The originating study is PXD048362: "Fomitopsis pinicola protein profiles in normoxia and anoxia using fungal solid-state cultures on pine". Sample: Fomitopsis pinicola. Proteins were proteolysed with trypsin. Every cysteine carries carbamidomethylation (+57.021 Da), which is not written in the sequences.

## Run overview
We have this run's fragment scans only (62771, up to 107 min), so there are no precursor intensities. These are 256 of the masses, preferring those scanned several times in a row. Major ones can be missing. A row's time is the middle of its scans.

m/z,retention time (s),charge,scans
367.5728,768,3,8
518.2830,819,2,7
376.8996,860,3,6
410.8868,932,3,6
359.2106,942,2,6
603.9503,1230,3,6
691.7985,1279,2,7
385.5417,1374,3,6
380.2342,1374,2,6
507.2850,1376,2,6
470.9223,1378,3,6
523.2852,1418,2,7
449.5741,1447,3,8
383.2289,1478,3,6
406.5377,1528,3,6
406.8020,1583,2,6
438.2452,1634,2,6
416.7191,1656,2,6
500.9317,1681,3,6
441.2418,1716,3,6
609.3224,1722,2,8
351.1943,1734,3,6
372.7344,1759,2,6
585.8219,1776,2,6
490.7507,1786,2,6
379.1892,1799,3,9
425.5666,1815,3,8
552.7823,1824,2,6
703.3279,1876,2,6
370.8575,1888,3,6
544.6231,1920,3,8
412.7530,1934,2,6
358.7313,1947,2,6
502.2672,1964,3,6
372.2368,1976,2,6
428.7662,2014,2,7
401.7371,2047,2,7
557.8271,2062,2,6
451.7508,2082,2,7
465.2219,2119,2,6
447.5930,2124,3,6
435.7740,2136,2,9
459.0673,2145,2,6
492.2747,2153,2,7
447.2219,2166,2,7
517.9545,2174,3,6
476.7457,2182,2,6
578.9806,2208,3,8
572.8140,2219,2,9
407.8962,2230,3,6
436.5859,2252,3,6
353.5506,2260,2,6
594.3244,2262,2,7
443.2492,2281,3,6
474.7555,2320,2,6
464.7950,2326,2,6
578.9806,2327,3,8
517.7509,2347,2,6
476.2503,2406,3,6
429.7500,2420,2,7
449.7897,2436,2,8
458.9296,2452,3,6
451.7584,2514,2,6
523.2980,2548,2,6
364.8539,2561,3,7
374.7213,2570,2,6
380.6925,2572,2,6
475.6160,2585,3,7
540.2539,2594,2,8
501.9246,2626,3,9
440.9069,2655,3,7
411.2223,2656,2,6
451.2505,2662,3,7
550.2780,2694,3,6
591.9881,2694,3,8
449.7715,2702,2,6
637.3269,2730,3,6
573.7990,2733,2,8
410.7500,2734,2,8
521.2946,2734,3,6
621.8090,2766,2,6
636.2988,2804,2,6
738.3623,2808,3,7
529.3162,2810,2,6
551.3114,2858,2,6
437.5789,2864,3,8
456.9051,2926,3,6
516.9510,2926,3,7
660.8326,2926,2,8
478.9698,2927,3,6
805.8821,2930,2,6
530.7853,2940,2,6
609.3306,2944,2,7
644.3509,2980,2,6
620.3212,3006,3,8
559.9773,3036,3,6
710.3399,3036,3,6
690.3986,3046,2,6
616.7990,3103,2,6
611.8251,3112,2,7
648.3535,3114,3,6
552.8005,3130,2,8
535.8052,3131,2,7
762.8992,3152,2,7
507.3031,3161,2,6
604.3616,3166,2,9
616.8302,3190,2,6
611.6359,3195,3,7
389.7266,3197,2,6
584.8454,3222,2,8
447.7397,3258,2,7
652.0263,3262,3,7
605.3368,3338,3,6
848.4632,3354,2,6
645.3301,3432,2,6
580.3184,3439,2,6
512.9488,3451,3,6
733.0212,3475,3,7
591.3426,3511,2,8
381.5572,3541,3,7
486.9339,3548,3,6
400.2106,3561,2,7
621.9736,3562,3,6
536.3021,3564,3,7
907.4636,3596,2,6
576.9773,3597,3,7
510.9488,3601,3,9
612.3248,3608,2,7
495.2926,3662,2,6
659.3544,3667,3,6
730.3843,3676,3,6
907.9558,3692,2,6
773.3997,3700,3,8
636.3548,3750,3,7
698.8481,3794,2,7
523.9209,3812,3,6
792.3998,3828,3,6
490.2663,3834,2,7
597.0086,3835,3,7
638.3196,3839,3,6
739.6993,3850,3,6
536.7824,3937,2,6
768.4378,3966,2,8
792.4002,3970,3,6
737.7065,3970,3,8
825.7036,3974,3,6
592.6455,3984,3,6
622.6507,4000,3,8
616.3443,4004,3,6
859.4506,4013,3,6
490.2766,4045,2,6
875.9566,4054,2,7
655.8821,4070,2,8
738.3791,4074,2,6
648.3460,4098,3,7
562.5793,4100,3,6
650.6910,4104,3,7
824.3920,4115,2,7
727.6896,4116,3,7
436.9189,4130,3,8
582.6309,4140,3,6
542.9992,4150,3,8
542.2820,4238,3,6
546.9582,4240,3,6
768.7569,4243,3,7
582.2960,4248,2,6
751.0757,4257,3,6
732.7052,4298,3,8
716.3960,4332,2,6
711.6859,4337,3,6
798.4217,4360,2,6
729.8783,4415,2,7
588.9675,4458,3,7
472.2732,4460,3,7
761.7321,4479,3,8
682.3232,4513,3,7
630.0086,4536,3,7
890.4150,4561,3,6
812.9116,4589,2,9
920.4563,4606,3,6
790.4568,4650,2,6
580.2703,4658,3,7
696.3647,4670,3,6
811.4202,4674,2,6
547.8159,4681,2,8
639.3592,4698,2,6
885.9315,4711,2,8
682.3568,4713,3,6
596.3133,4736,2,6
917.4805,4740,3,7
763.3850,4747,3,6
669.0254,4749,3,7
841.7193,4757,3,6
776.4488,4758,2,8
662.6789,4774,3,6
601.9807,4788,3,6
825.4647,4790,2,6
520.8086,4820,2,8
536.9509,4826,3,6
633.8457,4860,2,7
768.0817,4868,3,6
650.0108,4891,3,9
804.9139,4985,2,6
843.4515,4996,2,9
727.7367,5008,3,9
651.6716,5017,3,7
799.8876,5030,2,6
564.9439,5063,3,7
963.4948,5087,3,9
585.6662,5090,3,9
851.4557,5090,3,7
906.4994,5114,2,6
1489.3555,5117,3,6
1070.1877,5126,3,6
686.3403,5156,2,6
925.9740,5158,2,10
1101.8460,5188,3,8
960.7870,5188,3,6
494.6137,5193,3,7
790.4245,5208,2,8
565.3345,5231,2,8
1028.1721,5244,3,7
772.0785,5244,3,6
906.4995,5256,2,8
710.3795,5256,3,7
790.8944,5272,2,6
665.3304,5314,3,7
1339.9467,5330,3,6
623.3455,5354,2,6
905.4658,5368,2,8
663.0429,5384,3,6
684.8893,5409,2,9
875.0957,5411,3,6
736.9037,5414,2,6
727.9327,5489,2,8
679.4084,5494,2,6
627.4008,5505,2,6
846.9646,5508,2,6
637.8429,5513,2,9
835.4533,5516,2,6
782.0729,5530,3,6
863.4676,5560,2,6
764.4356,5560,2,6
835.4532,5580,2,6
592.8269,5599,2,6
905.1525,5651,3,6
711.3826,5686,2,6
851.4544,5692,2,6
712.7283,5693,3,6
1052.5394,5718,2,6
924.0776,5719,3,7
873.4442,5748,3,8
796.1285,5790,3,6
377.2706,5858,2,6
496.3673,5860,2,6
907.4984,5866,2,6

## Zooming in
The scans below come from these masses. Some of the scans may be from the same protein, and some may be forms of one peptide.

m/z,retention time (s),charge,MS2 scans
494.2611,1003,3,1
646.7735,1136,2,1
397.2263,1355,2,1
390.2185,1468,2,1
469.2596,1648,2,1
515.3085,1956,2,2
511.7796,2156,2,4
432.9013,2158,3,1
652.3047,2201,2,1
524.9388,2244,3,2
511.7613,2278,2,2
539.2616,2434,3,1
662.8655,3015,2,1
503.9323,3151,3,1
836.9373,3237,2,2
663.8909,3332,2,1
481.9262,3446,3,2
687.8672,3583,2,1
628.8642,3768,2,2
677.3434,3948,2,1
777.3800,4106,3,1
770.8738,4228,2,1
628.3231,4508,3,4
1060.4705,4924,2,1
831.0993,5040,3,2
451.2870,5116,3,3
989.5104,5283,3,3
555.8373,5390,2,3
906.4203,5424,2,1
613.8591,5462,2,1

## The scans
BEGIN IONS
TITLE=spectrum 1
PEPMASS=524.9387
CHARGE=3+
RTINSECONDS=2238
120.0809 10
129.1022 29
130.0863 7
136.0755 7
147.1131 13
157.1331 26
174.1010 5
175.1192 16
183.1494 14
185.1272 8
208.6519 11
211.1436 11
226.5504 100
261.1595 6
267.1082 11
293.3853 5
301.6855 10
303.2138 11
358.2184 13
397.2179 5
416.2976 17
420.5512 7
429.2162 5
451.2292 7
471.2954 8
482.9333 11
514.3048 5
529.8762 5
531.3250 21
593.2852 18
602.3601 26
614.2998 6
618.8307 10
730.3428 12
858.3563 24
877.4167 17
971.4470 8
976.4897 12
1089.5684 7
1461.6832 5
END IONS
Ion assignments:
mz,ion
175.1192,y1
303.2138,y2
416.2976,y3
208.6519,y3²⁺
531.3250,y4
602.3601,y5
301.6855,y5²⁺
420.5512,y10³⁺
185.1272,b2
451.2292,b4
614.2998,b5
858.3563,b7
971.4470,b8
514.3048,y4-NH3
157.1331,a2
136.0755,imm(Y)
Assignment: ALEHYEDLADIKR [confident, 99%]
From: Clathrin heavy chain (FOMPIDRAFT_98027, S8FRR9, Fomitopsis schrenkii)
Probable second peptide in the scan: KPLFLVFHGGSGSTK (3+, m/z 525.63): y1 147.1131, y7 593.2852, y8 730.3428, y9 877.4167, y10 976.4897, y11 1089.5684

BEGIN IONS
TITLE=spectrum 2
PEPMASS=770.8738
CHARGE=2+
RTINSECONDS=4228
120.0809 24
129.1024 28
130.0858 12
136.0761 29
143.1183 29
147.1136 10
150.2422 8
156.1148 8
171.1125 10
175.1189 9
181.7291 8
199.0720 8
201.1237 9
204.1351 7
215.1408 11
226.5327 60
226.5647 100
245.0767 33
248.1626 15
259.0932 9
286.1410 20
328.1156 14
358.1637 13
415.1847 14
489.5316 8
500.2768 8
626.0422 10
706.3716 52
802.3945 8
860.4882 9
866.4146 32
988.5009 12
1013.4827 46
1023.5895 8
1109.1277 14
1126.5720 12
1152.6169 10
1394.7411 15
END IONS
Ion assignments:
mz,ion
147.1136,y1
248.1626,y2
866.4146,y8
1013.4827,y9
1126.5720,y10
171.1125,b2
286.1410,b3
415.1847,b4
129.1024,y1-H2O
130.0858,y1-NH3
143.1183,a2
358.1637,internal LDE
120.0809,imm(F)
Assignment: GLDELFSTEEATTK [confident, 99%]
From: SLY1 protein (FOMPIDRAFT_100248, S8FTQ7, Fomitopsis schrenkii)

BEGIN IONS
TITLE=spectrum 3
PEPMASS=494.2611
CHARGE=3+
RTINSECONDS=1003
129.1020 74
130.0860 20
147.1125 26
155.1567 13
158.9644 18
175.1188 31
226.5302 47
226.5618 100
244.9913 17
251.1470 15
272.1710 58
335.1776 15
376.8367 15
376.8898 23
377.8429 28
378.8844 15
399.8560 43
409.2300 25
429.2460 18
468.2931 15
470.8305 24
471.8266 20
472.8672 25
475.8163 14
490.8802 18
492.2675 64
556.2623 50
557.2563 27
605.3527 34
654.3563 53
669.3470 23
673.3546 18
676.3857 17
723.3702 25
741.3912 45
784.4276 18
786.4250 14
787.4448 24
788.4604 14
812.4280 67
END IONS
Ion assignments:
mz,ion
175.1188,y1
272.1710,y2
409.2300,y3
556.2623,y4
669.3470,y5
335.1776,y5²⁺
468.2931,b4
654.3563,b6
741.3912,b7
812.4280,b8
492.2675,y4-CH4SO
605.3527,y5-CH4SO
676.3857,y6-CH4SO
723.3702,b7-H2O
784.4276,a8
Assignment: RPITADSAIM(ox)HPR [confident, 99%]
From: Clathrin heavy chain (FOMPIDRAFT_98027, S8FRR9, Fomitopsis schrenkii)

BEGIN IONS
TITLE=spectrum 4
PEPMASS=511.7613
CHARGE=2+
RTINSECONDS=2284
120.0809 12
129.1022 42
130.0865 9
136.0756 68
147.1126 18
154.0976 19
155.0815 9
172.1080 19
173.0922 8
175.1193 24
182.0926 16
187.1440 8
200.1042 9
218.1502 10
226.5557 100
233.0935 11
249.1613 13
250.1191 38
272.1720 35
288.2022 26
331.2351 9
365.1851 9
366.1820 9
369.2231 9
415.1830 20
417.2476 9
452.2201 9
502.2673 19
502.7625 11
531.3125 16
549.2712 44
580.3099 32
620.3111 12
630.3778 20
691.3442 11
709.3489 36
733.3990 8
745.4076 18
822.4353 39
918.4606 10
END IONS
Ion assignments:
mz,ion
147.1126,y1
218.1502,y2
331.2351,y3
531.3125,y5
630.3778,y6
745.4076,y7
129.1022,y1-H2O
130.0865,y1-NH3
250.1191,a2
415.1830,internal DVAE
136.0756,imm(Y)
Assignment: NYDVAEIAK [confident, 99%]
From: Clathrin heavy chain (FOMPIDRAFT_98027, S8FRR9, Fomitopsis schrenkii)
Probable second peptide in the scan: QALEYEIR (2+, m/z 511.27): y1 175.1193, b2 200.1042, y2 288.2022, y3 417.2476, y4 580.3099, y5 709.3489, y6 822.4353

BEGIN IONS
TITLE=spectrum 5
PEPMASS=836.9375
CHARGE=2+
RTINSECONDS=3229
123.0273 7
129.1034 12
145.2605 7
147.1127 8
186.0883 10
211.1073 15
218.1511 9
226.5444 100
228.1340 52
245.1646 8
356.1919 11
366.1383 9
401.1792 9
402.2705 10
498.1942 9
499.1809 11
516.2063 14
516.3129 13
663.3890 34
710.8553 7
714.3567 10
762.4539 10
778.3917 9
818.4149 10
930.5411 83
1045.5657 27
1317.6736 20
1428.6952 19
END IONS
Ion assignments:
mz,ion
147.1127,y1
218.1511,y2
402.2705,y4
516.3129,y5
663.3890,y6
762.4539,y7
930.5411,y9
1045.5657,y10
1317.6736,y13
228.1340,b2
356.1919,b3
129.1034,y1-H2O
778.3917,y15-H2O²⁺
211.1073,b2-NH3
186.0883,internal QG
401.1792,internal QQGS
Assignment: VQQGSQDPAVFNALAK [confident, 99%]
From: Clathrin heavy chain (FOMPIDRAFT_98027, S8FRR9, Fomitopsis schrenkii)

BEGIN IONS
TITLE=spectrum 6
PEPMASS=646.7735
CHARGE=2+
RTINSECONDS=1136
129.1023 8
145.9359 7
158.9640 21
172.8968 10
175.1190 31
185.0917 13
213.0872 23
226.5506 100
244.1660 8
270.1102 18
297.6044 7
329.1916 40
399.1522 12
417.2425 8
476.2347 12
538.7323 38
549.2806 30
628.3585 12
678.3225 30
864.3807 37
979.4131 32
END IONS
Ion assignments:
mz,ion
175.1190,y1
329.1916,y3
549.2806,y5
678.3225,y6
864.3807,y8
979.4131,y9
538.7323,y10²⁺
185.0917,internal SP
213.0872,internal PD
270.1102,internal PDG
399.1522,internal PDGE
Assignment: ESPDGEEGYPGR [confident, 99%]
From: Galactose mutarotase-like protein (FOMPIDRAFT_1155225, S8ER19, Fomitopsis schrenkii)

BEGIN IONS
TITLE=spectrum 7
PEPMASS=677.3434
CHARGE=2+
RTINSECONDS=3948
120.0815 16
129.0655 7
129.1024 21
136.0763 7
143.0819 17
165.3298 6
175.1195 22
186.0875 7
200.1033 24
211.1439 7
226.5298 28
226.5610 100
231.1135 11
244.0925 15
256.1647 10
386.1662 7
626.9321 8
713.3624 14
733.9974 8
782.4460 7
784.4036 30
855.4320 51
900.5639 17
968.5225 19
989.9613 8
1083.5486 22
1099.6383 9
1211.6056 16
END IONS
Ion assignments:
mz,ion
175.1195,y1
713.3624,y5
784.4036,y6
855.4320,y7
968.5225,y8
1083.5486,y9
1211.6056,y11
143.0819,b2
200.1033,b3
386.1662,b5
129.0655,internal AG
244.0925,internal GAD
256.1647,internal IAA
120.0815,imm(F)
136.0763,imm(Y)
Assignment: AAGADIAAFEYVR [confident, 99%]
From: SLY1 protein (FOMPIDRAFT_100248, S8FTQ7, Fomitopsis schrenkii)

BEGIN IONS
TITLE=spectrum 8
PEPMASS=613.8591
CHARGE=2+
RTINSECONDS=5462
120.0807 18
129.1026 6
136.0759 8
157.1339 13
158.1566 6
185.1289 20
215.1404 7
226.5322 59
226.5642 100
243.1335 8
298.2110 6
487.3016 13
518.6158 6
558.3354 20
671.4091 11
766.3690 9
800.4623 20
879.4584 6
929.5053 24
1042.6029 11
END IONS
Ion assignments:
mz,ion
487.3016,y5
558.3354,y6
671.4091,y7
800.4623,y8
929.5053,y9
1042.6029,y10
185.1289,b2
298.2110,b3
157.1339,a2
Assignment: ALLEELAAAVAR [confident, 99%]
From: SLY1 protein (FOMPIDRAFT_100248, S8FTQ7, Fomitopsis schrenkii)

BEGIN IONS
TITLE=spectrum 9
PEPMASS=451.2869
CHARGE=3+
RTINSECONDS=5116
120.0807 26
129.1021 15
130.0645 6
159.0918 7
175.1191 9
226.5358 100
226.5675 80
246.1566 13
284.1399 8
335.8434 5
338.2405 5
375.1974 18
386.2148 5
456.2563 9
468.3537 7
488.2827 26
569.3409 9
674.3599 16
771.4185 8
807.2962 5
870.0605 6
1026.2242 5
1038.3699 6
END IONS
Ion assignments:
mz,ion
175.1191,y1
246.1566,y2
375.1974,y3
488.2827,y4
674.3599,y5
771.4185,y6
386.2148,y6²⁺
468.3537,b4
338.2405,b3-NH3
159.0918,imm(W)
Assignment: LKLILPWLEAR [confident, 99%]
From: Clathrin heavy chain (FOMPIDRAFT_98027, S8FRR9, Fomitopsis schrenkii)

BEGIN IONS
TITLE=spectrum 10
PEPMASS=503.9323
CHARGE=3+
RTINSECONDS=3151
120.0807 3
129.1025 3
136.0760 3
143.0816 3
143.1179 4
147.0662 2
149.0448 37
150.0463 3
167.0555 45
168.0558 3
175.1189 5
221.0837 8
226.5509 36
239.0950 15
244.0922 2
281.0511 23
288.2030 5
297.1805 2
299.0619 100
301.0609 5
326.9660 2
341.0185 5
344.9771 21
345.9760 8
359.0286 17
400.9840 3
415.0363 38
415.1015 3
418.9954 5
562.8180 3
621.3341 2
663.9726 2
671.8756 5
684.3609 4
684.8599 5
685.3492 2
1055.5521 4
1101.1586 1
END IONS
Ion assignments:
mz,ion
175.1189,y1
297.1805,y4²⁺
562.8180,y9²⁺
684.3609,y12²⁺
143.0816,b2
120.0807,imm(F)
136.0760,imm(Y)
684.8599,y12²⁺ isotope
Assignment: AAGADIAAFEYVRR [fairly confident, 90%]
From: SLY1 protein (FOMPIDRAFT_100248, S8FTQ7, Fomitopsis schrenkii)

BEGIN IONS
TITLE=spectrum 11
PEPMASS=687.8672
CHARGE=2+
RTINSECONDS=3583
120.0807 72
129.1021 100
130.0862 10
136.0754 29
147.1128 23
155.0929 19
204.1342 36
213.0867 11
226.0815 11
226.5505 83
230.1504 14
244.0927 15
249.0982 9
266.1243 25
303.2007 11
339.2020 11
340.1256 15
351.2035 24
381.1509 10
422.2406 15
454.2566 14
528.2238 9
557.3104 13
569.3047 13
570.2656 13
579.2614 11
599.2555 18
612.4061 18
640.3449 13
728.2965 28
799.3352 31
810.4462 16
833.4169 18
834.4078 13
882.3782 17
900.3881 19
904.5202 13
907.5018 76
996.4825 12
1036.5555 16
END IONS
Ion assignments:
mz,ion
147.1128,y1
204.1342,y2
303.2007,y3
612.4061,y6
904.5202,y8
244.0927,b2
129.1021,y1-H2O
130.0862,y1-NH3
226.0815,b2-H2O
340.1256,b3-H2O
136.0754,imm(Y)
Assignment: ENNLYEPLVVGK [confident, 99%]
From: Clathrin heavy chain (FOMPIDRAFT_98027, S8FRR9, Fomitopsis schrenkii)
Probable second peptide in the scan: HQDFAEATKEPGLAFAFGK (3+, m/z 688.68): b2 266.1243, y3 351.2035, b3 381.1509, y4 422.2406, b4 528.2238, y5 569.3047, b5 599.2555, y6 640.3449, b6 728.2965, b7 799.3352, y8 810.4462, b8 900.3881, y9 907.5018

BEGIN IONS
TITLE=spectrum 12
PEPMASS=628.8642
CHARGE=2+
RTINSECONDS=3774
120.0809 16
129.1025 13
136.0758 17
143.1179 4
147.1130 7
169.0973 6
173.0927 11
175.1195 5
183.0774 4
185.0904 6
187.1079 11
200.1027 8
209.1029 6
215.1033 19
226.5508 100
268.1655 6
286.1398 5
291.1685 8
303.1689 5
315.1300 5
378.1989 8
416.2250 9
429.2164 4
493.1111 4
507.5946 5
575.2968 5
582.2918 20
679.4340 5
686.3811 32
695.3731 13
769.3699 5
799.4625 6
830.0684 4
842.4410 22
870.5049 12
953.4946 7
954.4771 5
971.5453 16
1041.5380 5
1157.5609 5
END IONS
Ion assignments:
mz,ion
175.1195,y1
686.3811,y6
799.4625,y7
870.5049,y8
971.5453,y9
173.0927,b2
268.1655,b3-H2O
Assignment: TAITALPELTAR [confident, 99%]
From: SLY1 protein (FOMPIDRAFT_100248, S8FTQ7, Fomitopsis schrenkii)
Probable second peptide in the scan: VDAQFLGFSSGK (2+, m/z 628.32): y1 147.1130, b2 215.1033, b3 286.1398, y3 291.1685, y4 378.1989, y6 582.2918, y7 695.3731, y8 842.4410, y10 1041.5380

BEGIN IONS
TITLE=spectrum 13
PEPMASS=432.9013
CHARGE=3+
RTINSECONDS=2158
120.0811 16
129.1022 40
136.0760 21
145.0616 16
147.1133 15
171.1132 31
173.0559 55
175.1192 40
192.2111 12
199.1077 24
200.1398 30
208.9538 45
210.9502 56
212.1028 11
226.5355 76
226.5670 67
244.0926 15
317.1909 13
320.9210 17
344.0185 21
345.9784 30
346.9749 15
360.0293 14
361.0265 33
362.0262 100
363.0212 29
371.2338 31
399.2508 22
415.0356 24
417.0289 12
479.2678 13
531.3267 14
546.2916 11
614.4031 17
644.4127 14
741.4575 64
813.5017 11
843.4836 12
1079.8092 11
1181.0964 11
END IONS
Ion assignments:
mz,ion
175.1192,y1
531.3267,y4
644.4127,y5
741.4575,y6
371.2338,y6²⁺
173.0559,b2
244.0926,b3
200.1398,y3-NH3²⁺
145.0616,a2
Assignment: DGANPTPLDKLR [confident, 99%]
From: SLY1 protein (FOMPIDRAFT_100248, S8FTQ7, Fomitopsis schrenkii)

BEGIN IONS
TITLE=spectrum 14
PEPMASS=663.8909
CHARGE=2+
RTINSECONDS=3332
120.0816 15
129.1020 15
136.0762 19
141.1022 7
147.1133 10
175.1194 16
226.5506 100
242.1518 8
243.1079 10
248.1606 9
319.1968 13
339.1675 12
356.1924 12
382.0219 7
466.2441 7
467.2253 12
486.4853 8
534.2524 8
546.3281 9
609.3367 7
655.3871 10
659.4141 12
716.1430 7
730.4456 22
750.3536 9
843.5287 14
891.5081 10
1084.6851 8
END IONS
Ion assignments:
mz,ion
147.1133,y1
248.1606,y2
319.1968,y3
546.3281,y5
659.4141,y6
730.4456,y7
843.5287,y8
1084.6851,y10
243.1079,b2
356.1924,b3
129.1020,y1-H2O
339.1675,b3-NH3
466.2441,b4-H2O
467.2253,b4-NH3
891.5081,b8-H2O
655.3871,p-NH3²⁺
242.1518,internal LQ
Assignment: QNLQIAIQVATK [confident, 99%]
From: Clathrin heavy chain (FOMPIDRAFT_98027, S8FRR9, Fomitopsis schrenkii)

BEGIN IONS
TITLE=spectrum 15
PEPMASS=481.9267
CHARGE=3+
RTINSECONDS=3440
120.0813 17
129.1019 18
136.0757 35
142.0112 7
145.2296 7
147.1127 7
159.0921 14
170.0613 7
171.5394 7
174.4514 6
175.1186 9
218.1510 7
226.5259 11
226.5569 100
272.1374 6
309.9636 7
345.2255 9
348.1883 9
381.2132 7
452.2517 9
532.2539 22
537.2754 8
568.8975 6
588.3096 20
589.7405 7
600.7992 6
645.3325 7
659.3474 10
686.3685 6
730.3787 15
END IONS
Ion assignments:
mz,ion
147.1127,y1
218.1510,y2
381.2132,y3
452.2517,y4
272.1374,b2
532.2539,b4
645.3325,b5
129.1019,y1-H2O
136.0757,imm(Y)
Assignment: RDPYLAYIAYAK [confident, 99%]
From: Clathrin heavy chain (FOMPIDRAFT_98027, S8FRR9, Fomitopsis schrenkii)

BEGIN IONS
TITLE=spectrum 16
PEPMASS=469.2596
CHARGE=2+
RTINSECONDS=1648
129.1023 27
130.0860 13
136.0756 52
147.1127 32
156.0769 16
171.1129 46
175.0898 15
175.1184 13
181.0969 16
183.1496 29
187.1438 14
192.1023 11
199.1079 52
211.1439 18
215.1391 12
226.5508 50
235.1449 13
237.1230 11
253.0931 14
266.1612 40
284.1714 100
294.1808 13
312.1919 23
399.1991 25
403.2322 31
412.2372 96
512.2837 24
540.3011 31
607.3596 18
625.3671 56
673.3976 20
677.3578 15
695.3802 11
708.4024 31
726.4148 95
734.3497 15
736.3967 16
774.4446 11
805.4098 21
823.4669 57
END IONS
Ion assignments:
mz,ion
175.1184,y1
673.3976,y6
774.4446,y7
237.1230,a2
136.0756,imm(Y)
Assignment: YTNTIIGR [fairly confident, 90%]
From: Galactose mutarotase-like protein (FOMPIDRAFT_1155225, S8ER19, Fomitopsis schrenkii)
Probable second peptide in the scan: IPTLIDHK (2+, m/z 468.78): y1 147.1127, b2 211.1439, y2 284.1714, b3 312.1919, y3 399.1991, y4 512.2837, y5 625.3671, y6 726.4148, y7 823.4669

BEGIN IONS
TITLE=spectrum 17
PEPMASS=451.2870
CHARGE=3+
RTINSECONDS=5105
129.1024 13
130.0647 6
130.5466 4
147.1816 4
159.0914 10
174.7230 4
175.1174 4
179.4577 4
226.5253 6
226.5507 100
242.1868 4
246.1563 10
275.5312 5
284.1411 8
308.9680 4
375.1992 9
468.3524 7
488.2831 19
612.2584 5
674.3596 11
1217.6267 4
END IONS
Same precursor as scan 9 and at about the same time. Recurring here: scan 9's b4, y1, y2, y3, y4 and y5.
Ion assignments:
mz,ion
175.1174,y1
246.1563,y2
375.1992,y3
488.2831,y4
674.3596,y5
242.1868,b2
468.3524,b4
159.0914,imm(W)
Assignment: LKLILPWLEAR [confident, 99%]
From: Clathrin heavy chain (FOMPIDRAFT_98027, S8FRR9, Fomitopsis schrenkii)

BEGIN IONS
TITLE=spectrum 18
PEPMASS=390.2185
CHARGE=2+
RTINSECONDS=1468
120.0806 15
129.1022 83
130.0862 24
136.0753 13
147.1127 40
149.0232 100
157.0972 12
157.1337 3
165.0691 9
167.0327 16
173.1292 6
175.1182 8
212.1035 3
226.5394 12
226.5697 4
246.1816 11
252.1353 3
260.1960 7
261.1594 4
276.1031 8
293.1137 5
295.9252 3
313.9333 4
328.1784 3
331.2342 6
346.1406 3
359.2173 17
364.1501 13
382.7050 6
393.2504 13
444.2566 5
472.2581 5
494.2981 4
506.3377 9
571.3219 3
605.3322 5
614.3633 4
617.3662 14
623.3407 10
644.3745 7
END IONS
Ion assignments:
mz,ion
147.1127,y1
260.1960,y2
331.2342,y3
494.2981,y4
623.3407,y5
157.0972,b2
130.0862,y1-NH3
605.3322,y5-H2O
129.1022,a2
346.1406,internal EYA-H2O
364.1501,internal EYA
136.0753,imm(Y)
Assignment: GVEYAIK [confident, 99%]
From: Clathrin heavy chain (FOMPIDRAFT_98027, S8FRR9, Fomitopsis schrenkii)

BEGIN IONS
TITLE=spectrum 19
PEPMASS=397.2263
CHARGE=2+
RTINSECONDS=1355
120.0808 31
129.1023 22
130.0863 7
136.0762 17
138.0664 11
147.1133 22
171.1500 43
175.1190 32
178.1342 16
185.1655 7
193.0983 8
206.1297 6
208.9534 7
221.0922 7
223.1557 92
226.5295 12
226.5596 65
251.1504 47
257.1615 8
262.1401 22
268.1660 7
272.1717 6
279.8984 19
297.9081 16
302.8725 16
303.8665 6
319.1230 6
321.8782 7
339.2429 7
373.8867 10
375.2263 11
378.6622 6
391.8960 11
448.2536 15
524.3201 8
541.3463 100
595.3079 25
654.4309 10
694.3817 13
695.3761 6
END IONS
Ion assignments:
mz,ion
147.1133,y1
262.1401,y2
375.2263,y3
595.3079,y5
694.3817,y6
129.1023,y1-H2O
130.0863,y1-NH3
171.1500,a2
136.0762,imm(Y)
Assignment: VVGYIDK [confident, 99%]
From: Clathrin heavy chain (FOMPIDRAFT_98027, S8FRR9, Fomitopsis schrenkii)

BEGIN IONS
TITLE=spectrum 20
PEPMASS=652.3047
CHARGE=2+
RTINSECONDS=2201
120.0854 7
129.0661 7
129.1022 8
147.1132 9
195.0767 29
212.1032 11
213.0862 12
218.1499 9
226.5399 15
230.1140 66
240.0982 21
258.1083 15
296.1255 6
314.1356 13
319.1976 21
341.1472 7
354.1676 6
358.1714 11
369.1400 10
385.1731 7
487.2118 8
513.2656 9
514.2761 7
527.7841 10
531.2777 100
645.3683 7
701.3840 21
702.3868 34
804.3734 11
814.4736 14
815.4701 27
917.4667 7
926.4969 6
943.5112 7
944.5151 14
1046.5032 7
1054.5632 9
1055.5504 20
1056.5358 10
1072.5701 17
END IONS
Ion assignments:
mz,ion
804.3734,y6
917.4667,y7
1046.5032,y8
258.1083,b2
240.0982,b2-H2O
369.1400,b3-H2O
230.1140,a2
Assignment: EQEIEEEIER [fairly confident, 90%]
From: SLY1 protein (FOMPIDRAFT_100248, S8FTQ7, Fomitopsis schrenkii)
Probable second peptide in the scan: TQQELGIPDTAK (2+, m/z 650.84): y1 147.1132, y2 218.1499, y3 319.1976, b3 358.1714, b4 487.2118, y5 531.2777, y7 701.3840, y9 943.5112

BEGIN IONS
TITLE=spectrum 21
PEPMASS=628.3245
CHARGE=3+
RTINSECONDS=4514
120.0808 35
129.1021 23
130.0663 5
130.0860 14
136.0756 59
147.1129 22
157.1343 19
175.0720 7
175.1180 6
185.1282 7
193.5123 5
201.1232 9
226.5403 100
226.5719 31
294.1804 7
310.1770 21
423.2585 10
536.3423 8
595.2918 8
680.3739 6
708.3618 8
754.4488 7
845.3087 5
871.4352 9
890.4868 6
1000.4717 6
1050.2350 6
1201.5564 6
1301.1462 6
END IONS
Ion assignments:
mz,ion
147.1129,y1
310.1770,y2
423.2585,y3
536.3423,y4
754.4488,y6
185.1282,b2
595.2918,b6
708.3618,b7
871.4352,b8
1000.4717,b9
129.1021,y1-H2O
130.0860,y1-NH3
157.1343,a2
680.3739,a7
120.0808,imm(F)
136.0756,imm(Y)
Assignment: IATDHGLYEEAFLIYK [confident, 99%]
From: Clathrin heavy chain (FOMPIDRAFT_98027, S8FRR9, Fomitopsis schrenkii)

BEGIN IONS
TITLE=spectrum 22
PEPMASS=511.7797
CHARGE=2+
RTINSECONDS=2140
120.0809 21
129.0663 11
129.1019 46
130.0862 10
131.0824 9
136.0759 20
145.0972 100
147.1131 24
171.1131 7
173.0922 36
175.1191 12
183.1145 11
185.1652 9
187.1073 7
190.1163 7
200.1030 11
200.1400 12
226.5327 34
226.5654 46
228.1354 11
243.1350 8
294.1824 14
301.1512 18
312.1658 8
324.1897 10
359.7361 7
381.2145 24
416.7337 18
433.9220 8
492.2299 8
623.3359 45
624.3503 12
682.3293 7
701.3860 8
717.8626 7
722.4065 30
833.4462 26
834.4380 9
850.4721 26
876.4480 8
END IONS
Ion assignments:
mz,ion
147.1131,y1
294.1824,y2
381.2145,y3
623.3359,y5
722.4065,y6
850.4721,y7
173.0922,b2
301.1512,b3
876.4480,b8
129.1019,y1-H2O
130.0862,y1-NH3
833.4462,y7-NH3
416.7337,y7-H2O²⁺
145.0972,a2
200.1030,internal AQ
200.1400,internal QV-CO
228.1354,internal QV
243.1350,internal IE
120.0809,imm(F)
Assignment: TAQVIESFK [confident, 99%]
From: Clathrin heavy chain (FOMPIDRAFT_98027, S8FRR9, Fomitopsis schrenkii)

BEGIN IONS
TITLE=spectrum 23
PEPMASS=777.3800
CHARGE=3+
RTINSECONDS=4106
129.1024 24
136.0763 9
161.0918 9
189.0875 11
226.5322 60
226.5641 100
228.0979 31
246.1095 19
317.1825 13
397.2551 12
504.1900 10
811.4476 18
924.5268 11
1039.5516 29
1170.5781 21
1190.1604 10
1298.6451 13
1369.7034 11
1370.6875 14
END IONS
Ion assignments:
mz,ion
397.2551,y3
811.4476,y8
924.5268,y9
1039.5516,y10
1170.5781,y11
1298.6451,y12
1369.7034,y13
189.0875,b2
246.1095,b3
129.1024,y1-H2O
228.0979,b3-H2O
161.0918,a2
Assignment: STGVSDVSDIAQMDLSANAAHLK [fairly confident, 90%]
From: SLY1 protein (FOMPIDRAFT_100248, S8FTQ7, Fomitopsis schrenkii)

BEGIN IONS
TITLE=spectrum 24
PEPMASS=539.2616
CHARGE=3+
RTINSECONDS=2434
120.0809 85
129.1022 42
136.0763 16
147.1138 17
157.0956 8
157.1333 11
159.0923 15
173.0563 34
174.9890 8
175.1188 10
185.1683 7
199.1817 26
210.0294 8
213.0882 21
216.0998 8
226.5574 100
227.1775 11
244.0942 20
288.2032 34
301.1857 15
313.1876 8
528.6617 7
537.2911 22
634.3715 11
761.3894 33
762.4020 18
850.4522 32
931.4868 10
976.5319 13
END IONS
Ion assignments:
mz,ion
175.1188,y1
288.2032,y2
761.3894,y6
976.5319,y8
537.2911,y9²⁺
173.0563,b2
244.0942,b3
216.0998,a3
313.1876,internal PSK
120.0809,imm(F)
Assignment: DGASPDPSKPNFDIR [confident, 99%]
From: Cleft lip and palate transmembrane 1 (FOMPIDRAFT_1141780, S8FQT0, Fomitopsis schrenkii)

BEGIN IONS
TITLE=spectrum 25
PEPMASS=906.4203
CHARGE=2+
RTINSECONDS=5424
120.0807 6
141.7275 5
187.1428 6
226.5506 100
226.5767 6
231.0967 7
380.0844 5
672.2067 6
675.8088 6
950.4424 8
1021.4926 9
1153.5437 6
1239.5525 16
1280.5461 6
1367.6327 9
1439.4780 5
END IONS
Ion assignments:
mz,ion
950.4424,y7
1021.4926,y8
1239.5525,y10
1367.6327,y11
675.8088,y11-NH3²⁺
187.1428,a2
Assignment: LTTEQSMACLEEMLR [fairly confident, 90%]
From: Clathrin heavy chain (FOMPIDRAFT_98027, S8FRR9, Fomitopsis schrenkii)

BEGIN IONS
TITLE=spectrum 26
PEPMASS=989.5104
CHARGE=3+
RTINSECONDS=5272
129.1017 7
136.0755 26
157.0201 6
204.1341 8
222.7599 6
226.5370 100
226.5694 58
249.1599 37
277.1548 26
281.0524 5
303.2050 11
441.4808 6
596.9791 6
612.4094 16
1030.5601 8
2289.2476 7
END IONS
Against scan 11, this peptide measures about 1591.79 Da heavier. Shared peaks include scan 11's y2, y3 and y6.
Ion assignments:
mz,ion
204.1341,y2
303.2050,y3
612.4094,y6
1030.5601,y18²⁺
277.1548,b2
129.1017,y1-H2O
249.1599,a2
136.0755,imm(Y)
Assignment: IYIDSNSNPEAFLKENNLYEPLVVGK [tentative, 60%]; else other [tentative, 40%]
From: Clathrin heavy chain (FOMPIDRAFT_98027, S8FRR9, Fomitopsis schrenkii), if the peptide is right

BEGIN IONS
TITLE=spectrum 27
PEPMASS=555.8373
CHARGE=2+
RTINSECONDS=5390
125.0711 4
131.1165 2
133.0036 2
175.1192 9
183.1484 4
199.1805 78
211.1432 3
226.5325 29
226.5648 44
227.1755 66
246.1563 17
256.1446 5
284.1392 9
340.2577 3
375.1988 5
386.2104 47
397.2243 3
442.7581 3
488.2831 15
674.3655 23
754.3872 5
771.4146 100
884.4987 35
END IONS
Against scan 9, the neutral mass is about 241.18 Da lighter. Shared peaks include that scan's y1, y2, y3, y4, y5, y6 and y6²⁺. Moved by the same mass: scan 9's b4 to 227.1755 (b2 here).
Ion assignments:
mz,ion
175.1192,y1
246.1563,y2
375.1988,y3
488.2831,y4
674.3655,y5
771.4146,y6
386.2104,y6²⁺
884.4987,y7
442.7581,y7²⁺
227.1755,b2
340.2577,b3
754.3872,y6-NH3
199.1805,a2
183.1484,internal LP-CO
211.1432,internal LP
256.1446,internal PW-CO
284.1392,internal PW
397.2243,internal LPW
Assignment: LILPWLEAR [confident, 99%]
From: Clathrin heavy chain (FOMPIDRAFT_98027, S8FRR9, Fomitopsis schrenkii)

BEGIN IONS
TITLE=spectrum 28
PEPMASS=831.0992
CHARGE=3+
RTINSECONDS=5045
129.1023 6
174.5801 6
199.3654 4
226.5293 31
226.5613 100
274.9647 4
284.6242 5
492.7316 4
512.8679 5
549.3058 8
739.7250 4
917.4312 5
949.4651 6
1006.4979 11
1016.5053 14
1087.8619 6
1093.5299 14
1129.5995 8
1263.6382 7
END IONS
Ion assignments:
mz,ion
549.3058,y5
949.4651,y9
1006.4979,y10
1093.5299,y11
1263.6382,y13
917.4312,b8
1016.5053,b9
1129.5995,b10
129.1023,y1-H2O
Assignment: ASSDEKWLVLVGISGNATNPSAFK [fairly confident, 90%]
From: Clathrin heavy chain (FOMPIDRAFT_98027, S8FRR9, Fomitopsis schrenkii)

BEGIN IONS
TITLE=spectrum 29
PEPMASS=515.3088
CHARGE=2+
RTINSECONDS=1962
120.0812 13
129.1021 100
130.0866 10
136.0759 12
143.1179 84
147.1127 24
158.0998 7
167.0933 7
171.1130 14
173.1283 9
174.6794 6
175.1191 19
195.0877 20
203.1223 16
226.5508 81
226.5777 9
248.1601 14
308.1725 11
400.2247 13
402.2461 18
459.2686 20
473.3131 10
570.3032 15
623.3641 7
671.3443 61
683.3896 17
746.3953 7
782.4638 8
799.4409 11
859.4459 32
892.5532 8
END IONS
Ion assignments:
mz,ion
147.1127,y1
248.1601,y2
892.5532,y8
195.0877,b2
308.1725,b3
570.3032,b5
683.3896,b6
782.4638,b7
129.1021,y1-H2O
130.0866,y1-NH3
167.0933,a2
136.0759,imm(Y)
Assignment: HGIVYLVTK [confident, 99%]
From: Clathrin heavy chain (FOMPIDRAFT_98027, S8FRR9, Fomitopsis schrenkii)

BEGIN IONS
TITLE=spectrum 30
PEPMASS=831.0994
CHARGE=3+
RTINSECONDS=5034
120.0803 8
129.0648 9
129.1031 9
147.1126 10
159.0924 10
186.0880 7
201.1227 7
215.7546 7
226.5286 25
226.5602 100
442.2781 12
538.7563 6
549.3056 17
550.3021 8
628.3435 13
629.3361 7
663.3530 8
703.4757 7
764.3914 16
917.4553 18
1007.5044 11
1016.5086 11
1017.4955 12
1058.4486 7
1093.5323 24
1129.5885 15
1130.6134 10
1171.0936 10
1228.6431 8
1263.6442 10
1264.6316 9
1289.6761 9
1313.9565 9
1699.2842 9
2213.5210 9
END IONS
The same precursor as scan 28 and at about the same time. The peaks in common include that scan's b9, b10, y5, y11 and y13.
Ion assignments:
mz,ion
147.1126,y1
549.3056,y5
663.3530,y6
764.3914,y7
1093.5323,y11
1263.6442,y13
1016.5086,b9
1129.5885,b10
1228.6431,b11
129.1031,y1-H2O
538.7563,y11-NH3²⁺
120.0803,imm(F)
159.0924,imm(W)
Assignment: ASSDEKWLVLVGISGNATNPSAFK [fairly confident, 90%]
From: Clathrin heavy chain (FOMPIDRAFT_98027, S8FRR9, Fomitopsis schrenkii)

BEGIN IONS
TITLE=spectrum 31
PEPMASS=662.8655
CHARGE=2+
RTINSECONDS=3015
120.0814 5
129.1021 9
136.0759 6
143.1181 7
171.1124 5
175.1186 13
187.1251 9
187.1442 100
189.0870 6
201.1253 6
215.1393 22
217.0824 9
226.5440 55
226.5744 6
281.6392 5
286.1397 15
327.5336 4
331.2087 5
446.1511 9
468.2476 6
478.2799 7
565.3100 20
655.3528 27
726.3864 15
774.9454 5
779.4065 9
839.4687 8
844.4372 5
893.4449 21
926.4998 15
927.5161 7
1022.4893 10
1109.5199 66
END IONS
Ion assignments:
mz,ion
175.1186,y1
655.3528,y7
726.3864,y8
839.4687,y9
926.4998,y10
171.1124,b2
286.1397,b3
468.2476,b5-H2O
143.1181,a2
Assignment: AVDISIAPAAPGSR [confident, 99%]
From: Cleft lip and palate transmembrane 1 (FOMPIDRAFT_1141780, S8FQT0, Fomitopsis schrenkii)

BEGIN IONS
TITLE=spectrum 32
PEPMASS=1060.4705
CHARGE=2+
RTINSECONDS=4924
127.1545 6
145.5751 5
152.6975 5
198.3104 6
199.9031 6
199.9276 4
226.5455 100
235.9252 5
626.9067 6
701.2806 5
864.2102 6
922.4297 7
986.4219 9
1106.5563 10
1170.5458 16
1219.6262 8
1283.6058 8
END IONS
Ion assignments:
mz,ion
986.4219,y8
1170.5458,y10
1283.6058,y11
922.4297,y8-CH4SO
1219.6262,y11-CH4SO
Assignment: GFCDDELIAITNENSM(ox)FK [tentative, 60%]; else other [tentative, 40%]
From: Clathrin heavy chain (FOMPIDRAFT_98027, S8FRR9, Fomitopsis schrenkii), if the peptide is right

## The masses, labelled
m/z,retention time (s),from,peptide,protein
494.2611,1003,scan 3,RPITADSAIM(ox)HPR,Clathrin heavy chain (S8FRR9)
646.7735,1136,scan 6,ESPDGEEGYPGR,Galactose mutarotase-like protein (S8ER19)
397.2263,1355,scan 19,VVGYIDK,Clathrin heavy chain (S8FRR9)
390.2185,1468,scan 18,GVEYAIK,Clathrin heavy chain (S8FRR9)
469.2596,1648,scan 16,YTNTIIGR,Galactose mutarotase-like protein (S8ER19)
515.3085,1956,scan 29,HGIVYLVTK,Clathrin heavy chain (S8FRR9)
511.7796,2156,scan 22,TAQVIESFK,Clathrin heavy chain (S8FRR9)
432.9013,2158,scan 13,DGANPTPLDKLR,SLY1 protein (S8FTQ7)
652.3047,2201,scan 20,EQEIEEEIER,SLY1 protein (S8FTQ7)
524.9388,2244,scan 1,ALEHYEDLADIKR,Clathrin heavy chain (S8FRR9)
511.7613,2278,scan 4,NYDVAEIAK,Clathrin heavy chain (S8FRR9)
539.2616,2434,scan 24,DGASPDPSKPNFDIR,Cleft lip and palate transmembrane 1 (S8FQT0)
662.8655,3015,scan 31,AVDISIAPAAPGSR,Cleft lip and palate transmembrane 1 (S8FQT0)
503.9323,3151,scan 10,AAGADIAAFEYVRR,SLY1 protein (S8FTQ7)
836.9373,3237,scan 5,VQQGSQDPAVFNALAK,Clathrin heavy chain (S8FRR9)
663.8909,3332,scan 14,QNLQIAIQVATK,Clathrin heavy chain (S8FRR9)
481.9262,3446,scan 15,RDPYLAYIAYAK,Clathrin heavy chain (S8FRR9)
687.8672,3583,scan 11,ENNLYEPLVVGK,Clathrin heavy chain (S8FRR9)
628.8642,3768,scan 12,TAITALPELTAR,SLY1 protein (S8FTQ7)
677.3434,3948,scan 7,AAGADIAAFEYVR,SLY1 protein (S8FTQ7)
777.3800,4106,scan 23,STGVSDVSDIAQMDLSANAAHLK,SLY1 protein (S8FTQ7)
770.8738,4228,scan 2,GLDELFSTEEATTK,SLY1 protein (S8FTQ7)
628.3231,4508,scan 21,IATDHGLYEEAFLIYK,Clathrin heavy chain (S8FRR9)
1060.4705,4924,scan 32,GFCDDELIAITNENSM(ox)FK (uncertain),"Clathrin heavy chain (S8FRR9), if the peptide is right"
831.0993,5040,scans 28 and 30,ASSDEKWLVLVGISGNATNPSAFK,Clathrin heavy chain (S8FRR9)
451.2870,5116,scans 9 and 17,LKLILPWLEAR,Clathrin heavy chain (S8FRR9)
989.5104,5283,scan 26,IYIDSNSNPEAFLKENNLYEPLVVGK (uncertain),"Clathrin heavy chain (S8FRR9), if the peptide is right"
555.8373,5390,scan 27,LILPWLEAR,Clathrin heavy chain (S8FRR9)
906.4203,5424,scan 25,LTTEQSMACLEEMLR,Clathrin heavy chain (S8FRR9)
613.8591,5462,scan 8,ALLEELAAAVAR,SLY1 protein (S8FTQ7)

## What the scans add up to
- Scans 1, 3, 4, 5, 9, 11, 14, 15, 17, 18, 19, 21, 22, 25, 27, 28, 29 and 30: 16 peptides of Clathrin heavy chain (FOMPIDRAFT_98027, S8FRR9, Fomitopsis schrenkii). These scans cover residues 64-76, 159-182, 275-283, 399-407, 632-644, 664-678, 683-694, 861-887, 902-913, 918-929, 1046-1052, 1055-1079 and 1101-1107 of its 1686 residues. Scans 26 and 32 may belong here too.
- Scans 2, 7, 8, 10, 12, 13, 20 and 23: 8 peptides of SLY1 protein (FOMPIDRAFT_100248, S8FTQ7, Fomitopsis schrenkii). These scans cover residues 144-155, 219-228, 381-415, 437-450, 465-476 and 504-517 of its 704 residues.
- Scans 6 and 16: 2 peptides of Galactose mutarotase-like protein (FOMPIDRAFT_1155225, S8ER19, Fomitopsis schrenkii). These scans cover residues 66-73 and 151-162 of its 422 residues.
- Scans 24 and 31: 2 peptides of Cleft lip and palate transmembrane 1 (FOMPIDRAFT_1141780, S8FQT0, Fomitopsis schrenkii). These scans cover residues 74-88 and 343-356 of its 532 residues.